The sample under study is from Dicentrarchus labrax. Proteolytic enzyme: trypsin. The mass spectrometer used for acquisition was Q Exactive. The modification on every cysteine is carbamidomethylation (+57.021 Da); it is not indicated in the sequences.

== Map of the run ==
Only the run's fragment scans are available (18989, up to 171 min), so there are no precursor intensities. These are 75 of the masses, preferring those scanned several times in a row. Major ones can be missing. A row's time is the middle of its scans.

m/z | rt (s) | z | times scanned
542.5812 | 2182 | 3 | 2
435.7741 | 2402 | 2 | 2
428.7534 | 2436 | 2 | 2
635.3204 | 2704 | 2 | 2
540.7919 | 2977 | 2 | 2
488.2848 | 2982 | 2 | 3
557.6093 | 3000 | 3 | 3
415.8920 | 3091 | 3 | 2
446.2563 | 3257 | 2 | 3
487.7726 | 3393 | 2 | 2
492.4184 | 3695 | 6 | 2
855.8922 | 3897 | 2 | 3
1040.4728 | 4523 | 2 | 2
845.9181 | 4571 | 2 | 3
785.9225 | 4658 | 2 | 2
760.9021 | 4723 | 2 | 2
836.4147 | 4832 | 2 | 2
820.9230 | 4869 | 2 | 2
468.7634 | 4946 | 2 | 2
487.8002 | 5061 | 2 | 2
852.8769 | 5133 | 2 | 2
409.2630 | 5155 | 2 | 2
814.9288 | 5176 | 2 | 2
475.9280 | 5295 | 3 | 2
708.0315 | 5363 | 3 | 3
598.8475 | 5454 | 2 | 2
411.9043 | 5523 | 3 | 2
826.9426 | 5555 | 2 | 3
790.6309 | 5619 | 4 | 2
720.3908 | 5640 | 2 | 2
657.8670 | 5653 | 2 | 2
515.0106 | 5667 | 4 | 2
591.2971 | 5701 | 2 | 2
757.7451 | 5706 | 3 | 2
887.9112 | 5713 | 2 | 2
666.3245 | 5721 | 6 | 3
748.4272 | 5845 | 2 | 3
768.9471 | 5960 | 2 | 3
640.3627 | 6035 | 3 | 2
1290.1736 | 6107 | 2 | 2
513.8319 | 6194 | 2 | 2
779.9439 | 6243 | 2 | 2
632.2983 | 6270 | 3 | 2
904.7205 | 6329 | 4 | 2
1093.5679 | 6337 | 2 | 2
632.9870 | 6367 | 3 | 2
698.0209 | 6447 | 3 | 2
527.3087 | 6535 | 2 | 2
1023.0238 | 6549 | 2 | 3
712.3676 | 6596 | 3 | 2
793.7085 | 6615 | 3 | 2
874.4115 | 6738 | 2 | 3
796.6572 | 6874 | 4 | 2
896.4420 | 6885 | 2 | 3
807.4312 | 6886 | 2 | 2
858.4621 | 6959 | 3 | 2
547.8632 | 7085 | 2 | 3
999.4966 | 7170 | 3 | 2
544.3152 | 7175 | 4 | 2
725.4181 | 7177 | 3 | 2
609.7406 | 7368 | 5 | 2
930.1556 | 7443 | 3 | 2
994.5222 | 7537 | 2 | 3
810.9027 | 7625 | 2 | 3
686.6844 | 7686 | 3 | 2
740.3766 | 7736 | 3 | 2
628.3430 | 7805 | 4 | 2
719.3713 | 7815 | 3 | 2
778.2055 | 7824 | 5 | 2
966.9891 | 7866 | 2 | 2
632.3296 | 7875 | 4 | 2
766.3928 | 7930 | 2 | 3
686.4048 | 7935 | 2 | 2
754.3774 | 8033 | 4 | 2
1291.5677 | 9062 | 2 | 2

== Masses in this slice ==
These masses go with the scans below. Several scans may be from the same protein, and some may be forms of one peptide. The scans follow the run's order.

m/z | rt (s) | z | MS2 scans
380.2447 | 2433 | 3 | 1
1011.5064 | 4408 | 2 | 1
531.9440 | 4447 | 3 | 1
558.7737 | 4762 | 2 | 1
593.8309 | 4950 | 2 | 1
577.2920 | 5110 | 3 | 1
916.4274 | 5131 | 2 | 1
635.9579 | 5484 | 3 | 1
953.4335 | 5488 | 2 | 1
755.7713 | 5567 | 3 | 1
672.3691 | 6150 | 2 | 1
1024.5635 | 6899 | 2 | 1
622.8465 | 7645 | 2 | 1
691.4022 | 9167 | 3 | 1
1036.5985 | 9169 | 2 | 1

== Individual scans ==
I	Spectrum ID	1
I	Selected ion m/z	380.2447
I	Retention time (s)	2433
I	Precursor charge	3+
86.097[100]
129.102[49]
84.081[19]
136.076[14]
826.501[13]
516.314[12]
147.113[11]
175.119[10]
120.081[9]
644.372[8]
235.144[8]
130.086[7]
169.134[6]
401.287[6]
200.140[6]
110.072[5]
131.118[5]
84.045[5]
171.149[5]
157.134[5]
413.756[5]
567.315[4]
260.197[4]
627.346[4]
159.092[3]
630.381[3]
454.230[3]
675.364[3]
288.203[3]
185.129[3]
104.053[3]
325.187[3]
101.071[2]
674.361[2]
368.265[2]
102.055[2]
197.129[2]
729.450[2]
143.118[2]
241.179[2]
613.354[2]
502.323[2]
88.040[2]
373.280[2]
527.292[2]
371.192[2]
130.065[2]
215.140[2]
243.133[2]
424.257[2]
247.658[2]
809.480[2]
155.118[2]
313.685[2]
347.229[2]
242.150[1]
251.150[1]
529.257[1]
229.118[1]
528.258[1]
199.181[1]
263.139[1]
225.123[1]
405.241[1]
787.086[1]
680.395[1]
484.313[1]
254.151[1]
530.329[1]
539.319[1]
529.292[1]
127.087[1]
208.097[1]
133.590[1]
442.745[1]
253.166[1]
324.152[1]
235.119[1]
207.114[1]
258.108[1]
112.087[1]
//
Identified fragments:
| m/z | ion |
|---|---|
| 147.11 | y1 +K |
| 260.20 | y2 +I |
| 373.28 | y3 +L |
| 502.32 | y4 +E |
| 630.38 | y5 +Q |
| 729.45 | y6 +V |
| 826.50 | y7 +P |
| 413.76 | y7^2 |
| 185.13 | b2 +LA |
| 129.10 | y1-H2O |
| 130.09 | y1-NH3 |
| 484.31 | y4-H2O |
| 613.35 | y5-NH3 |
| 809.48 | y7-NH3 |
| 405.24 | y7-NH3^2 |
| 197.13 | b4-NH3^2 |
| 157.13 | a2 |
| 325.19 | int PVQ |
| 371.19 | int QEL |
| 454.23 | int PVQE |
| 567.32 | int PVQEL |
| 680.40 | int PVQELI |
| 84.05 | imm(E-H2O) |
| 84.08 | imm(K-NH3) |
| 86.10 | imm(L/I) |
| 101.07 | imm(Q) |
| 102.06 | imm(E) |
Shortlist:
#1 LAKPVQELIK (0.99)

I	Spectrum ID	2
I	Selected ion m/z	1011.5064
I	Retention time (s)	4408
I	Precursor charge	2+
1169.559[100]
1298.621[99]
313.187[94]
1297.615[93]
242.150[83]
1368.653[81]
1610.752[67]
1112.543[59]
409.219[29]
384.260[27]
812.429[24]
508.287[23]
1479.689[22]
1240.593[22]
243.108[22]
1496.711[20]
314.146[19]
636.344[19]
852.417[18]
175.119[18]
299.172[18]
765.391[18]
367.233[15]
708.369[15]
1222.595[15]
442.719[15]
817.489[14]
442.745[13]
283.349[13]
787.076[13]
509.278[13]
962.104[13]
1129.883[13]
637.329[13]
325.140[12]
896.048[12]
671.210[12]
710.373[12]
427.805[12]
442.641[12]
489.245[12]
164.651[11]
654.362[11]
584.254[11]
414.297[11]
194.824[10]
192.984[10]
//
Identified fragments:
| m/z | ion |
|---|---|
| 175.12 | y1 +R |
| 409.22 | y3 +SF |
| 508.29 | y4 +V |
| 636.34 | y5 +Q |
| 765.39 | y6 +E |
| 852.42 | y7 +S |
| 1112.54 | y9 +PY |
| 1169.56 | y10 +G |
| 1240.59 | y11 +A |
| 1297.62 | y12 +G |
| 1368.65 | y13 +A |
| 1496.71 | y14 +Q |
| 1610.75 | y15 +N |
| 242.15 | b2 +LQ |
| 313.19 | b3 +A |
| 654.36 | b6 +VNQ |
| 1222.60 | y11-H2O |
| 1479.69 | y14-NH3 |
| 637.33 | b6-NH3 |
| 708.37 | b7-NH3 |
| 243.11 | int NQ |
| 299.17 | int QAV |
| 314.15 | int NQA |
| 1298.62 | y12 M+1 |
Shortlist:
#1 LQAVNQAGAGPYSEQVSFR (0.99)

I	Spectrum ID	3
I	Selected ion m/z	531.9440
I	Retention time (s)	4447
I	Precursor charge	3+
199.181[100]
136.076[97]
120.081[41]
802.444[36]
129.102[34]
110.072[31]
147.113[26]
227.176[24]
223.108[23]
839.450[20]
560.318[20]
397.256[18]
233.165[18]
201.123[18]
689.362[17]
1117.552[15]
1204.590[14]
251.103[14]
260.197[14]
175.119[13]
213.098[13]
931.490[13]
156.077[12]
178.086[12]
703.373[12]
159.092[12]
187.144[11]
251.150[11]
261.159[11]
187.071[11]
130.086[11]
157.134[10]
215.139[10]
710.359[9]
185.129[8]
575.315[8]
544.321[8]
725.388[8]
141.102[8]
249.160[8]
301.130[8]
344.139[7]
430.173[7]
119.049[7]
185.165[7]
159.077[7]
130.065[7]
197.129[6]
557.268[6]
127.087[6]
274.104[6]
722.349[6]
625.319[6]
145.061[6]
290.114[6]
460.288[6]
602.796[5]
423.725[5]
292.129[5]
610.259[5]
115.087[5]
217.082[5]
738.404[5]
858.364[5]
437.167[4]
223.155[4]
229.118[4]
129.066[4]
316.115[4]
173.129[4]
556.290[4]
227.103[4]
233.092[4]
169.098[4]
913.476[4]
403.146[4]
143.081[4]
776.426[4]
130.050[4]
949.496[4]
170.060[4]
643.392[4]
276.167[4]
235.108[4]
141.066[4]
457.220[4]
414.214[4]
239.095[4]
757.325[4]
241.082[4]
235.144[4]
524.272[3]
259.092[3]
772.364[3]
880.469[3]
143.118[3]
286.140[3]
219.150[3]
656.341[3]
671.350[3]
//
Identified fragments:
| m/z | ion |
|---|---|
| 147.11 | y1 +K |
| 260.20 | y2 +L |
| 397.26 | y3 +H |
| 560.32 | y4 +Y |
| 689.36 | y5 +E |
| 802.44 | y6 +L |
| 931.49 | y7 +E |
| 1117.55 | y9 +GE |
| 1204.59 | y10 +S |
| 602.80 | y10^2 |
| 227.18 | b2 +LI |
| 129.10 | y1-H2O |
| 130.09 | y1-NH3 |
| 671.35 | y5-H2O |
| 913.48 | y7-H2O |
| 199.18 | a2 |
| 145.06 | int SG |
| 159.08 | int GE-CO |
| 187.07 | int GE |
| 223.11 | int YS-CO |
| 223.16 | int HL-CO |
| 233.09 | int YS-H2O |
| 241.08 | int EE-H2O |
| 251.10 | int YS |
| 251.15 | int HL |
| 259.09 | int EE |
| 274.10 | int SGE |
| 301.13 | int YH |
| 316.12 | int GEE |
| 403.15 | int SGEE |
| 414.21 | int YHL |
| 430.17 | int EYH |
| 437.17 | int YSGE |
| 110.07 | imm(H) |
| 136.08 | imm(Y) |
Shortlist:
#1 LIYSGEELEYHLK (0.99)

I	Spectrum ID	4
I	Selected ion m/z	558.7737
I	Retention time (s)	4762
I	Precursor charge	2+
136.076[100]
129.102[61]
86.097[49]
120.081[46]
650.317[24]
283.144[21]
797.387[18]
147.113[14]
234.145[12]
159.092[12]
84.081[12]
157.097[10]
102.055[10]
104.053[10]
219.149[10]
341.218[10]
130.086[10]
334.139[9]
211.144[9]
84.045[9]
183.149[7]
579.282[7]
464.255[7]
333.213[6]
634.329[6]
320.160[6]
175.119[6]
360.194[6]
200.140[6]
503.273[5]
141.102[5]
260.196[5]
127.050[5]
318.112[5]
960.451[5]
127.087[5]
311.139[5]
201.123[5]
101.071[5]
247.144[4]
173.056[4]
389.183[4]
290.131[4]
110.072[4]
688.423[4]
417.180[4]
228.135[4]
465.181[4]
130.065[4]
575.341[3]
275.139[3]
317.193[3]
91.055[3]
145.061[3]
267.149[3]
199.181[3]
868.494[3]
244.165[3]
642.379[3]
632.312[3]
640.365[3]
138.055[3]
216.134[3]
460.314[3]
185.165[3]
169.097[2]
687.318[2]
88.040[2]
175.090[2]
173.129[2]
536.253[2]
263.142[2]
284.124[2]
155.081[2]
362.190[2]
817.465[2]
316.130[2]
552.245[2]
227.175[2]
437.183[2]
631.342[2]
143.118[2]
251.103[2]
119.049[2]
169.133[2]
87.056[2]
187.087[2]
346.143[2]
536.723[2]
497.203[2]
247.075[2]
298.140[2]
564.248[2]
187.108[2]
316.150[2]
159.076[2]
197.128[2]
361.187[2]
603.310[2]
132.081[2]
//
Identified fragments:
| m/z | ion |
|---|---|
| 147.11 | y1 +K |
| 234.15 | y2 +S |
| 333.21 | y3 +V |
| 464.26 | y4 +M |
| 579.28 | y5 +D |
| 650.32 | y6 +A |
| 797.39 | y7 +F |
| 960.45 | y8 +Y |
| 157.10 | b2 +GV |
| 320.16 | b3 +Y |
| 130.09 | y1-NH3 |
| 216.13 | y2-H2O |
| 632.31 | y6-H2O |
| 129.10 | a2 |
| 169.10 | int VS-H2O |
| 187.11 | int VS |
| 247.08 | int DM |
| 283.14 | int YF-CO |
| 311.14 | int YF |
| 318.11 | int ADM |
| 334.14 | int FAD |
| 346.14 | int DMV |
| 417.18 | int ADMV |
| 465.18 | int FADM |
| 497.20 | int YFAD |
| 84.08 | imm(K-NH3) |
| 88.04 | imm(D) |
| 104.05 | imm(M) |
| 120.08 | imm(F) |
| 136.08 | imm(Y) |
Shortlist:
#1 GVYFADMVSK (0.99)

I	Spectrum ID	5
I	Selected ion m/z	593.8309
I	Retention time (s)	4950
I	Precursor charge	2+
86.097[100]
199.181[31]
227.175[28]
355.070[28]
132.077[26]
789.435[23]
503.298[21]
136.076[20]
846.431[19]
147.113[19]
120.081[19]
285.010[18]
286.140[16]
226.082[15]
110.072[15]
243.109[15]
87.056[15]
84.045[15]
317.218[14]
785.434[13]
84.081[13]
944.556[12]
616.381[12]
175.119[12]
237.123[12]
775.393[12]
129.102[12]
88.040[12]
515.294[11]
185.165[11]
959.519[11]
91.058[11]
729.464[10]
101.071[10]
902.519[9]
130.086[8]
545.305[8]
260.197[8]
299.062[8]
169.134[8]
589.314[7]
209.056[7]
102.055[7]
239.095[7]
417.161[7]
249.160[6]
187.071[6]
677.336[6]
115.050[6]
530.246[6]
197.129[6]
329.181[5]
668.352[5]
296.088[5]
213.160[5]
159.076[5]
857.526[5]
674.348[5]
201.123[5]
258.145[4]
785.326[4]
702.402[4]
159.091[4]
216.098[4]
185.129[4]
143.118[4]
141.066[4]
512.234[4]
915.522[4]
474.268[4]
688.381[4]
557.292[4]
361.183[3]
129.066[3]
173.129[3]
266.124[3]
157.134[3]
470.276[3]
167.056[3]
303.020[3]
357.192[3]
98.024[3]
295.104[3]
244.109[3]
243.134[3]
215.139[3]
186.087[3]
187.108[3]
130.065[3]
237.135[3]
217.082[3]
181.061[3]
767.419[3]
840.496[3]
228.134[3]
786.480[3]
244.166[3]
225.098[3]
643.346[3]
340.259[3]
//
Identified fragments:
| m/z | ion |
|---|---|
| 147.11 | y1 +K |
| 260.20 | y2 +I |
| 317.22 | y3 +G |
| 503.30 | y4 +W |
| 616.38 | y5 +I |
| 729.46 | y6 +L |
| 857.53 | y7 +Q |
| 944.56 | y8 +S |
| 243.11 | b2 +NQ |
| 129.10 | y1-H2O |
| 130.09 | y1-NH3 |
| 840.50 | y7-NH3 |
| 225.10 | b2-H2O |
| 226.08 | b2-NH3 |
| 87.06 | a1 |
| 329.18 | int SQL |
| 357.19 | int IWG |
| 470.28 | int LIWG |
| 84.05 | imm(Q-NH3) |
| 84.08 | imm(K-NH3) |
| 86.10 | imm(L/I) |
| 101.07 | imm(Q) |
| 159.09 | imm(W) |
Shortlist:
#1 NQSQLIWGIK (0.99)

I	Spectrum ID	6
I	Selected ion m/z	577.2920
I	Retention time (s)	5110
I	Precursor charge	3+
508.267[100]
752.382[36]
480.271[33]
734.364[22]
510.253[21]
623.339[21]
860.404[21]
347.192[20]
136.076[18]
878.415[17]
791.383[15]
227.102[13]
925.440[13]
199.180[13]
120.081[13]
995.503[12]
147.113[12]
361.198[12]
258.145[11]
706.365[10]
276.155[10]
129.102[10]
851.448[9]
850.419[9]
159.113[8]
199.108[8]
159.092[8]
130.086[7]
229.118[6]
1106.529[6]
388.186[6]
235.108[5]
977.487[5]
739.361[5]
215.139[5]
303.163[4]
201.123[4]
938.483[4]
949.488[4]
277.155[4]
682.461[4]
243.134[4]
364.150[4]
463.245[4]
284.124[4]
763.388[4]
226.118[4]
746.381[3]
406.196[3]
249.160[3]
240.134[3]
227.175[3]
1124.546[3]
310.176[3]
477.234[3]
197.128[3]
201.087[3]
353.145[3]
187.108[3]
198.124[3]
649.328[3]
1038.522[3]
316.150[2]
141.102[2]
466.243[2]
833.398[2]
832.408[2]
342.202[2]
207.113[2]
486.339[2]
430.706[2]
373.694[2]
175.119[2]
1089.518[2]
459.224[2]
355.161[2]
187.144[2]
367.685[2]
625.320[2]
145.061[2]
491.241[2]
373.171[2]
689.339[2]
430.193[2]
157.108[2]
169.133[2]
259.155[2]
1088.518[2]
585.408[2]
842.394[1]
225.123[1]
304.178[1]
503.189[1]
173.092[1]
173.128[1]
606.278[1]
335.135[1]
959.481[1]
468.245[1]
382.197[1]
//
Identified fragments: none
Shortlist: unidentified

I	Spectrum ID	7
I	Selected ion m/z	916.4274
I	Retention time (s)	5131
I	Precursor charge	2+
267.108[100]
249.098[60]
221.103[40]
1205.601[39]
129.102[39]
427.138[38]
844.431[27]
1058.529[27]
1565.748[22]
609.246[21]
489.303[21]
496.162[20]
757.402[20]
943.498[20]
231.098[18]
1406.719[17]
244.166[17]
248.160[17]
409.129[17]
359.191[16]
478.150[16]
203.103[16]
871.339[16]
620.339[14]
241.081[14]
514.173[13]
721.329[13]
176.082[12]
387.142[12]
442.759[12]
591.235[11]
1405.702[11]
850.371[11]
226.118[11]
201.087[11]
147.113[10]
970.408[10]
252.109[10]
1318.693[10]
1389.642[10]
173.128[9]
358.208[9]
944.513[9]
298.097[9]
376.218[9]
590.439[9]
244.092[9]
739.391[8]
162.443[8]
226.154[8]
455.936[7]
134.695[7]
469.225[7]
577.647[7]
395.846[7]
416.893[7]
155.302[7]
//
Identified fragments:
| m/z | ion |
|---|---|
| 147.11 | y1 +K |
| 248.16 | y2 +T |
| 376.22 | y3 +Q |
| 489.30 | y4 +L |
| 620.34 | y5 +M |
| 757.40 | y6 +H |
| 844.43 | y7 +S |
| 943.50 | y8 +V |
| 1058.53 | y9 +D |
| 1205.60 | y10 +F |
| 1318.69 | y11 +I |
| 1405.70 | y12 +S |
| 1565.75 | y13 +C |
| 267.11 | b2 +EH |
| 427.14 | b3 +C |
| 514.17 | b4 +S |
| 129.10 | y1-H2O |
| 358.21 | y3-H2O |
| 359.19 | y3-NH3 |
| 739.39 | y6-H2O |
| 249.10 | b2-H2O |
| 409.13 | b3-H2O |
| 496.16 | b4-H2O |
| 609.25 | b5-H2O |
| 871.34 | b7-H2O |
| 970.41 | b8-H2O |
| 298.10 | int HC |
| 469.23 | int SHML |
Shortlist:
#1 EHCSIFDVSHMLQTK (0.99)

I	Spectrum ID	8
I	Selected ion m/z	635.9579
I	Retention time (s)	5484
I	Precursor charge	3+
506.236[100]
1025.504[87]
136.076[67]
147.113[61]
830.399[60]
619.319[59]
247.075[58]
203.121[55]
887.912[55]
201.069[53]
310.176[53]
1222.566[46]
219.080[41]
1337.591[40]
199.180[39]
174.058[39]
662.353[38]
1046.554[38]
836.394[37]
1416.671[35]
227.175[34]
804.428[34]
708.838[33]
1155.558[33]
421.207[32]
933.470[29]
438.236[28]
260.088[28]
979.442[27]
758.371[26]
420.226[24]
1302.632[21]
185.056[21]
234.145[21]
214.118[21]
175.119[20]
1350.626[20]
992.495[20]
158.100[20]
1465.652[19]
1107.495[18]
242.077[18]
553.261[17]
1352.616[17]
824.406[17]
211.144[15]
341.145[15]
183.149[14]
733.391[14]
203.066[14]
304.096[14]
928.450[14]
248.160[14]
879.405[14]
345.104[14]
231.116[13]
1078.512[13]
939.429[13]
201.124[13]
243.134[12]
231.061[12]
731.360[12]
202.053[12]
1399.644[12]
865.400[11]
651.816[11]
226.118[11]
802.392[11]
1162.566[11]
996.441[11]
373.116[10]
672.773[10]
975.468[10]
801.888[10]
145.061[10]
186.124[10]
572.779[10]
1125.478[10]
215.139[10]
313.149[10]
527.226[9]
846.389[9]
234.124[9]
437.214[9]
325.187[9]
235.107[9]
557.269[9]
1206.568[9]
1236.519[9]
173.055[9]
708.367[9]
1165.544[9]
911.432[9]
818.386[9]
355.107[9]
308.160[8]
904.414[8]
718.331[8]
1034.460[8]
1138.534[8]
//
Identified fragments:
| m/z | ion |
|---|---|
| 147.11 | y1 +K |
| 310.18 | y2 +Y |
| 438.24 | y3 +Q |
| 553.26 | y4 +D |
| 836.39 | y6 +PW |
| 992.50 | y7 +R |
| 1155.56 | y8 +Y |
| 1302.63 | y9 +F |
| 651.82 | y9^2 |
| 1416.67 | y10 +N |
| 708.84 | y10^2 |
| 758.37 | y11^2 +V |
| 801.89 | y12^2 +S |
| 830.40 | y13^2 +G |
| 887.91 | y14^2 +D |
| 247.08 | b2 +MD |
| 304.10 | b3 +G |
| 420.23 | y3-H2O |
| 421.21 | y3-NH3 |
| 818.39 | y6-H2O |
| 975.47 | y7-NH3 |
| 1138.53 | y8-NH3 |
| 1399.64 | y10-NH3 |
| 879.41 | y14-NH3^2 |
| 373.12 | b4-H2O |
| 527.23 | b9-NH3^2 |
| 219.08 | a2 |
| 242.08 | int DGS-H2O |
| 260.09 | int DGS |
| 136.08 | imm(Y) |
| 802.39 | y12^2 M+1 |
Shortlist:
#1 MDGSVNFYRPWDQYK (0.99)
Apparently also in the isolation window: MVNPIVQEYFEHGDTK [z=3] - b2 231.12, y2 248.16, y5 557.27, y8 996.44, y9 1125.48, y11 1352.62

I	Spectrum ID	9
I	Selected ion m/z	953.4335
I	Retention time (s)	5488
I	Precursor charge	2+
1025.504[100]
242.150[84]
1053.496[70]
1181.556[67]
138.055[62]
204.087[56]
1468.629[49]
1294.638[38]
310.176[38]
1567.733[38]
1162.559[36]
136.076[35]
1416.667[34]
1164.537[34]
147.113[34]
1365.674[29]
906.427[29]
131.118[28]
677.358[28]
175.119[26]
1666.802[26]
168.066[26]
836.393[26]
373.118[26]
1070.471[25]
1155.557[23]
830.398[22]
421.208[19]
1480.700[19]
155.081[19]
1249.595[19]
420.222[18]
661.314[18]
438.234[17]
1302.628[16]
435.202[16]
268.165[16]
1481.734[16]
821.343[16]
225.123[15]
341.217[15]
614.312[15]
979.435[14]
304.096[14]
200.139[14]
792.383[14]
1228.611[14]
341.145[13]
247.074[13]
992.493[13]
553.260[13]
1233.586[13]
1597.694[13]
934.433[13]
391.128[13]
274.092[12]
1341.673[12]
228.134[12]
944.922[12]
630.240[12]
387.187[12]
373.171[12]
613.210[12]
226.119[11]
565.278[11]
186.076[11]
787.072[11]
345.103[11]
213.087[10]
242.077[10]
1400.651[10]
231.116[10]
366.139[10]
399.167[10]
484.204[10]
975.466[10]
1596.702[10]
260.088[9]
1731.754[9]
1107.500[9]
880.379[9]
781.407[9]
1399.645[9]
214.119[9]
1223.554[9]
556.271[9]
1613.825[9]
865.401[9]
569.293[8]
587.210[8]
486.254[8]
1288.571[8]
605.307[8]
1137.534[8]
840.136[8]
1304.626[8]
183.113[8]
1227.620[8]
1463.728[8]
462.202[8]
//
The same neutral mass as scan 8, at another charge and at about the same time. The peaks in common include scan 8's y3, y4, y6, y7, y8, y9, y10 and y13^2.
Identified fragments:
| m/z | ion |
|---|---|
| 147.11 | y1 +K |
| 310.18 | y2 +Y |
| 438.23 | y3 +Q |
| 553.26 | y4 +D |
| 836.39 | y6 +PW |
| 992.49 | y7 +R |
| 1155.56 | y8 +Y |
| 1302.63 | y9 +F |
| 1416.67 | y10 +N |
| 830.40 | y13^2 +GSV |
| 247.07 | b2 +MD |
| 304.10 | b3 +G |
| 391.13 | b4 +S |
| 1070.47 | b9 |
| 1468.63 | b12 +PWD |
| 1596.70 | b13 +Q |
| 880.38 | b14^2 +Y |
| 420.22 | y3-H2O |
| 421.21 | y3-NH3 |
| 975.47 | y7-NH3 |
| 1399.65 | y10-NH3 |
| 373.12 | b4-H2O |
| 587.21 | b6-NH3 |
| 944.92 | parent-NH3^2 |
| 242.08 | int DGS-H2O |
| 260.09 | int DGS |
| 399.17 | int PWD |
| 136.08 | imm(Y) |
| 1400.65 | y10-NH3 M+1 |
| 1597.69 | b13 M+1 |
Shortlist:
#1 MDGSVNFYRPWDQYK (0.99)

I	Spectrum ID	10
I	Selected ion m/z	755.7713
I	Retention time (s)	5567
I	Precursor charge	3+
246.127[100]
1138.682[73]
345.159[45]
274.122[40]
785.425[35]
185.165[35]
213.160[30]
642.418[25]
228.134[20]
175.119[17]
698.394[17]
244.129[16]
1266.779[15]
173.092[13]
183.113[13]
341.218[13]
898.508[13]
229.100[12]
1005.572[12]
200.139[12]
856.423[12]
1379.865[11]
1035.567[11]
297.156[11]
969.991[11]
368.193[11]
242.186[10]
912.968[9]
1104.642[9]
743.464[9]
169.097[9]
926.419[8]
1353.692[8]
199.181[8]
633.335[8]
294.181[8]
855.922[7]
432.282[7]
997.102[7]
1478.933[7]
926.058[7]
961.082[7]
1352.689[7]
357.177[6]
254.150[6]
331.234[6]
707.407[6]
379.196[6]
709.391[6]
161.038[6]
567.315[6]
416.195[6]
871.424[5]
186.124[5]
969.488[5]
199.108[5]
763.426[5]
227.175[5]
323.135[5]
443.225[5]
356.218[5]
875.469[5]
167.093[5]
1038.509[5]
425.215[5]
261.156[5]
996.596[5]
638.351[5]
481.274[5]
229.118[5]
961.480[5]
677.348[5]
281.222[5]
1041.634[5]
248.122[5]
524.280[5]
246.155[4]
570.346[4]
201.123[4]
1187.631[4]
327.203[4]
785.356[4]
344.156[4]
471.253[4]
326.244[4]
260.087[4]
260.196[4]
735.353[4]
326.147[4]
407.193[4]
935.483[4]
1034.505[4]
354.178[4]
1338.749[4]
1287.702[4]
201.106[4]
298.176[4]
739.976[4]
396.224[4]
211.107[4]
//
Identified fragments: none
Shortlist: unidentified

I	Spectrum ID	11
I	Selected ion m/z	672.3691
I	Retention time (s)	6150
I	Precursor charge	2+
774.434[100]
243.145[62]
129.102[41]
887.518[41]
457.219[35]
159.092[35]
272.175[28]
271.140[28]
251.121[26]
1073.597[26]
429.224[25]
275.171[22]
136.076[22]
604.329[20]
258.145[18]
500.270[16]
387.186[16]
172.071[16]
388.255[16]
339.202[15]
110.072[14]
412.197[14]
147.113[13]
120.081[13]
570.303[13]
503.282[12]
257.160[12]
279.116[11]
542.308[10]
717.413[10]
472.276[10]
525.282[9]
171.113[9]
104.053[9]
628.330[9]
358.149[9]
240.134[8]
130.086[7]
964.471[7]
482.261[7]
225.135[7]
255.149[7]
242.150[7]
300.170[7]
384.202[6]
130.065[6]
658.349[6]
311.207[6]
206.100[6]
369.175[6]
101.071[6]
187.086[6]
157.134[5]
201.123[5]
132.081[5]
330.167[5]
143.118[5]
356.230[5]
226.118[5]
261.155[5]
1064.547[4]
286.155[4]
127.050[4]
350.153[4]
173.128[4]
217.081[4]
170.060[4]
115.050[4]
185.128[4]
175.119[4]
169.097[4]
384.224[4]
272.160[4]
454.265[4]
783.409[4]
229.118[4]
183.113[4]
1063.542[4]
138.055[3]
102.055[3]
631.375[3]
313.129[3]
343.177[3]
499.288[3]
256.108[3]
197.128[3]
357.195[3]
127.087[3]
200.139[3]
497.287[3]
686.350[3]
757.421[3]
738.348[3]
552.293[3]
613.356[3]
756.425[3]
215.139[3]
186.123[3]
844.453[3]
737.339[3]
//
Identified fragments:
| m/z | ion |
|---|---|
| 147.11 | y1 +K |
| 275.17 | y2 +Q |
| 388.26 | y3 +I |
| 503.28 | y4 +D |
| 604.33 | y5 +T |
| 717.41 | y6 +L |
| 774.43 | y7 +G |
| 887.52 | y8 +I |
| 1073.60 | y9 +W |
| 115.05 | b2 +GG |
| 172.07 | b3 +G |
| 271.14 | b4 +V |
| 457.22 | b5 +W |
| 570.30 | b6 +I |
| 129.10 | y1-H2O |
| 130.09 | y1-NH3 |
| 257.16 | y2-H2O |
| 258.15 | y2-NH3 |
| 756.43 | y7-H2O |
| 552.29 | b6-H2O |
| 243.15 | a4 |
| 429.22 | a5 |
| 542.31 | a6 |
| 272.16 | int GLT |
| 330.17 | int LTD |
| 343.18 | int GVW |
| 387.19 | int GLTD |
| 101.07 | imm(Q) |
| 159.09 | imm(W) |
Shortlist:
#1 GGGVWIGLTDIQK (0.99)

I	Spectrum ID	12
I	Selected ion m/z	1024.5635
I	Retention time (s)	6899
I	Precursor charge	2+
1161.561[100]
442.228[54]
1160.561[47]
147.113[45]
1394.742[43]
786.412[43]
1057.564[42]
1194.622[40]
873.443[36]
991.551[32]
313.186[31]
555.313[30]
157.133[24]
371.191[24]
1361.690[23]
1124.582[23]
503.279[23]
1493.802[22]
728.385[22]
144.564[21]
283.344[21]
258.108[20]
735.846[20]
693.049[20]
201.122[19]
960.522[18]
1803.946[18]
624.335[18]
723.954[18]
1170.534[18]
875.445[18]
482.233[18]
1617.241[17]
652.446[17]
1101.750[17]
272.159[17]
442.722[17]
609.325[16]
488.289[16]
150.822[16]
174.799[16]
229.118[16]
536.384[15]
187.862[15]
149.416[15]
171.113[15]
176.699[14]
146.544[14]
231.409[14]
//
Identified fragments:
| m/z | ion |
|---|---|
| 147.11 | y1 +K |
| 503.28 | y5 |
| 786.41 | y7 +PW |
| 873.44 | y8 +S |
| 1057.56 | y10 +AI |
| 1194.62 | y11 +H |
| 1394.74 | y13 +SL |
| 1493.80 | y14 +V |
| 313.19 | b3 +ALQ |
| 442.23 | b4 +E |
| 555.31 | b5 +L |
| 991.55 | b9 |
| 157.13 | a2 |
| 258.11 | int GAE |
| 272.16 | int AIS |
| 371.19 | int LQE |
Shortlist:
#1 ALQELVSLHAISPWGAEVK (0.99)

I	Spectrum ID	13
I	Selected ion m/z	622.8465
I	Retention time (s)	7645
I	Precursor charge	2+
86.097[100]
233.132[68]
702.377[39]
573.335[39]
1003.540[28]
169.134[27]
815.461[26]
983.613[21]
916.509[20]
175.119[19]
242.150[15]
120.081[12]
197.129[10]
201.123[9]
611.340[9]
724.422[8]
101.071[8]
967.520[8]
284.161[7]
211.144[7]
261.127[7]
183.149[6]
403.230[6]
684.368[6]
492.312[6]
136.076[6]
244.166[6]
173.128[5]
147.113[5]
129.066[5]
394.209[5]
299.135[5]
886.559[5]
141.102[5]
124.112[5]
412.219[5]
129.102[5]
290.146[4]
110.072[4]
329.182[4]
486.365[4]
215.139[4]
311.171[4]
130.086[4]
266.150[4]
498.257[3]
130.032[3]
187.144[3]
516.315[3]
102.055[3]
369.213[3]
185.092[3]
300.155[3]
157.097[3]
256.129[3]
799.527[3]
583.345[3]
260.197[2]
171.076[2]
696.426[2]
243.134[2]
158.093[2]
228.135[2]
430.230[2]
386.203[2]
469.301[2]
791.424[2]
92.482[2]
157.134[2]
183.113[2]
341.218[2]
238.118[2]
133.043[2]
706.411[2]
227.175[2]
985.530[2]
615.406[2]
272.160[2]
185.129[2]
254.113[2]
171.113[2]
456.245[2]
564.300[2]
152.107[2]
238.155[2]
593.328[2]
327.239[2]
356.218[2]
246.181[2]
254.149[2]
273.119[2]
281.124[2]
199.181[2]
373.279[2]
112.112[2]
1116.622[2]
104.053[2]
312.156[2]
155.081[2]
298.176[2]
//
Identified fragments:
| m/z | ion |
|---|---|
| 175.12 | y1 +R |
| 290.15 | y2 +D |
| 403.23 | y3 +L |
| 516.32 | y4 +L |
| 573.34 | y5 +G |
| 702.38 | y6 +E |
| 815.46 | y7 +I |
| 916.51 | y8 +T |
| 1003.54 | y9 +S |
| 1116.62 | y10 +L |
| 129.07 | b2 +GA |
| 242.15 | b3 +L |
| 329.18 | b4 +S |
| 430.23 | b5 +T |
| 158.09 | y1-NH3 |
| 273.12 | y2-NH3 |
| 386.20 | y3-NH3 |
| 684.37 | y6-H2O |
| 985.53 | y9-H2O |
| 311.17 | b4-H2O |
| 412.22 | b5-H2O |
| 101.07 | a2 |
| 157.13 | int AL-CO |
| 171.11 | int GL |
| 173.13 | int LS-CO |
| 183.11 | int LS-H2O |
| 185.13 | int AL |
| 187.14 | int TI-CO |
| 197.13 | int TI-H2O |
| 199.18 | int LL-CO |
| 201.12 | int LS |
| 215.14 | int TI |
| 227.18 | int LL |
| 243.13 | int IE |
| 254.15 | int ALS-H2O |
| 272.16 | int ALS |
| 300.16 | int IEG |
| 86.10 | imm(L/I) |
| 102.06 | imm(E) |
Shortlist:
#1 GALSTIEGLLDR (0.99)

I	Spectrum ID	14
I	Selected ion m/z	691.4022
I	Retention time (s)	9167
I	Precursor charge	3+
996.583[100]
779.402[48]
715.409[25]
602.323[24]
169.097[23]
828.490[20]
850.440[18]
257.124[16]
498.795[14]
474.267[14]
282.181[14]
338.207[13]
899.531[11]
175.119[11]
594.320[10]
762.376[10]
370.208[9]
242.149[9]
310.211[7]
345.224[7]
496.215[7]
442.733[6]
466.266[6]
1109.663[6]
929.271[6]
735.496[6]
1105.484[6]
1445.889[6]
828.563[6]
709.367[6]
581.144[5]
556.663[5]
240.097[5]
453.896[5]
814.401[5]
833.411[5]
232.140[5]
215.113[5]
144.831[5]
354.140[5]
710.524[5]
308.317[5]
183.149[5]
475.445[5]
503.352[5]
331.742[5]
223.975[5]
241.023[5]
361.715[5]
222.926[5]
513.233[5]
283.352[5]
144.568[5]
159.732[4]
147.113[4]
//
Identified fragments:
| m/z | ion |
|---|---|
| 175.12 | y1 +R |
| 232.14 | y2 +G |
| 345.22 | y3 +I |
| 474.27 | y4 +E |
| 602.32 | y5 +Q |
| 715.41 | y6 +L |
| 828.49 | y7 +L |
| 899.53 | y8 +A |
| 996.58 | y9 +P |
| 498.80 | y9^2 |
| 1109.66 | y10 +L |
| 338.21 | b3 +[Gln->pyro-Glu]-QLI |
| 466.27 | b4 +Q |
| 594.32 | b5 +Q |
| 779.40 | b7 +NA |
| 850.44 | b8 +A |
| 215.11 | y2-NH3 |
| 762.38 | b7-NH3 |
| 833.41 | b8-NH3 |
| 310.21 | a3 |
| 169.10 | int PA |
| 242.15 | int IQ |
| 257.12 | int QQ |
| 282.18 | int LPA |
| 370.21 | int IQQ |
Shortlist:
#1 [Gln->pyro-Glu]-QLIQQNAALLPALLQEIGR (0.99)

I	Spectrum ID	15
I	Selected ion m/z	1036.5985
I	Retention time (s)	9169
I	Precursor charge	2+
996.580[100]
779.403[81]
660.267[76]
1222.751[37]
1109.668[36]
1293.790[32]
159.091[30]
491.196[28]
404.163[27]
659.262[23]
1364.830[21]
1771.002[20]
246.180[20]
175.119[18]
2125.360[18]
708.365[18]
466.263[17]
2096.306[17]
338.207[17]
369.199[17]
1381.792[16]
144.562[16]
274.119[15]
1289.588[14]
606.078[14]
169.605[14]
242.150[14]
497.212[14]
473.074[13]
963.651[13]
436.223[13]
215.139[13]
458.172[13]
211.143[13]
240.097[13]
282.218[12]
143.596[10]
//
The same neutral mass as scan 14, in a different charge state and at about the same time. Recurring here: that scan's b3, b4, b7, y1, y9 and y10.
Identified fragments:
| m/z | ion |
|---|---|
| 175.12 | y1 +R |
| 996.58 | y9 |
| 1109.67 | y10 +L |
| 1222.75 | y11 +L |
| 1293.79 | y12 +A |
| 1364.83 | y13 +A |
| 338.21 | b3 +[Gln->pyro-Glu]-QLI |
| 466.26 | b4 +Q |
| 708.37 | b6 +QN |
| 779.40 | b7 +A |
| 211.14 | int LP |
| 242.15 | int IQ |
Shortlist:
#1 [Gln->pyro-Glu]-QLIQQNAALLPALLQEIGR (0.90)

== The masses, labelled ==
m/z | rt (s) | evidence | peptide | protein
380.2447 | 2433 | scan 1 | LAKPVQELIK | Poly [ADP-ribose] polymerase (A0A8C4HHY2)
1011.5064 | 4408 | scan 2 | LQAVNQAGAGPYSEQVSFR | fndc3ba
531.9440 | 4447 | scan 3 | LIYSGEELEYHLK | fndc3ba
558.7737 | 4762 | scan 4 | GVYFADMVSK | Poly [ADP-ribose] polymerase (A0A8C4HHY2)
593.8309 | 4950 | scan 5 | NQSQLIWGIK | Poly [ADP-ribose] polymerase (A0A8C4HHY2)
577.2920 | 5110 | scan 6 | unlabelled | -
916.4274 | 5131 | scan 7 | EHCSIFDVSHMLQTK | amt
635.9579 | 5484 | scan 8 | MDGSVNFYRPWDQYK | Fibrinogen C-terminal domain-containing protein (A0A8C4DSV2)
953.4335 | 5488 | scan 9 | MDGSVNFYRPWDQYK | Fibrinogen C-terminal domain-containing protein (A0A8C4DSV2)
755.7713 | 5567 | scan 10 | unlabelled | -
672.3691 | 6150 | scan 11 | GGGVWIGLTDIQK | C-type lectin domain-containing protein (A0A8C4EP26)
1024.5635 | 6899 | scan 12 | ALQELVSLHAISPWGAEVK | Poly [ADP-ribose] polymerase (A0A8C4HHY2)
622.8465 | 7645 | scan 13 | GALSTIEGLLDR | ZNF259
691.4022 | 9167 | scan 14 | [Gln->pyro-Glu]-QLIQQNAALLPALLQEIGR | rad23b
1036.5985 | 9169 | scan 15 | [Gln->pyro-Glu]-QLIQQNAALLPALLQEIGR | rad23b

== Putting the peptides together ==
- Scans 1, 4, 5 and 12: 4 peptides of Poly [ADP-ribose] polymerase (A0A8C4HHY2). These scans cover residues 237-246, 470-488, 667-676 and 896-905 of its 1016 residues.
- Scans 2 and 3: 2 peptides of Fibronectin type III domain containing 3Ba (fndc3ba, A0A8C4HPU7). These scans cover residues 335-347 and 840-858 of its 1211 residues.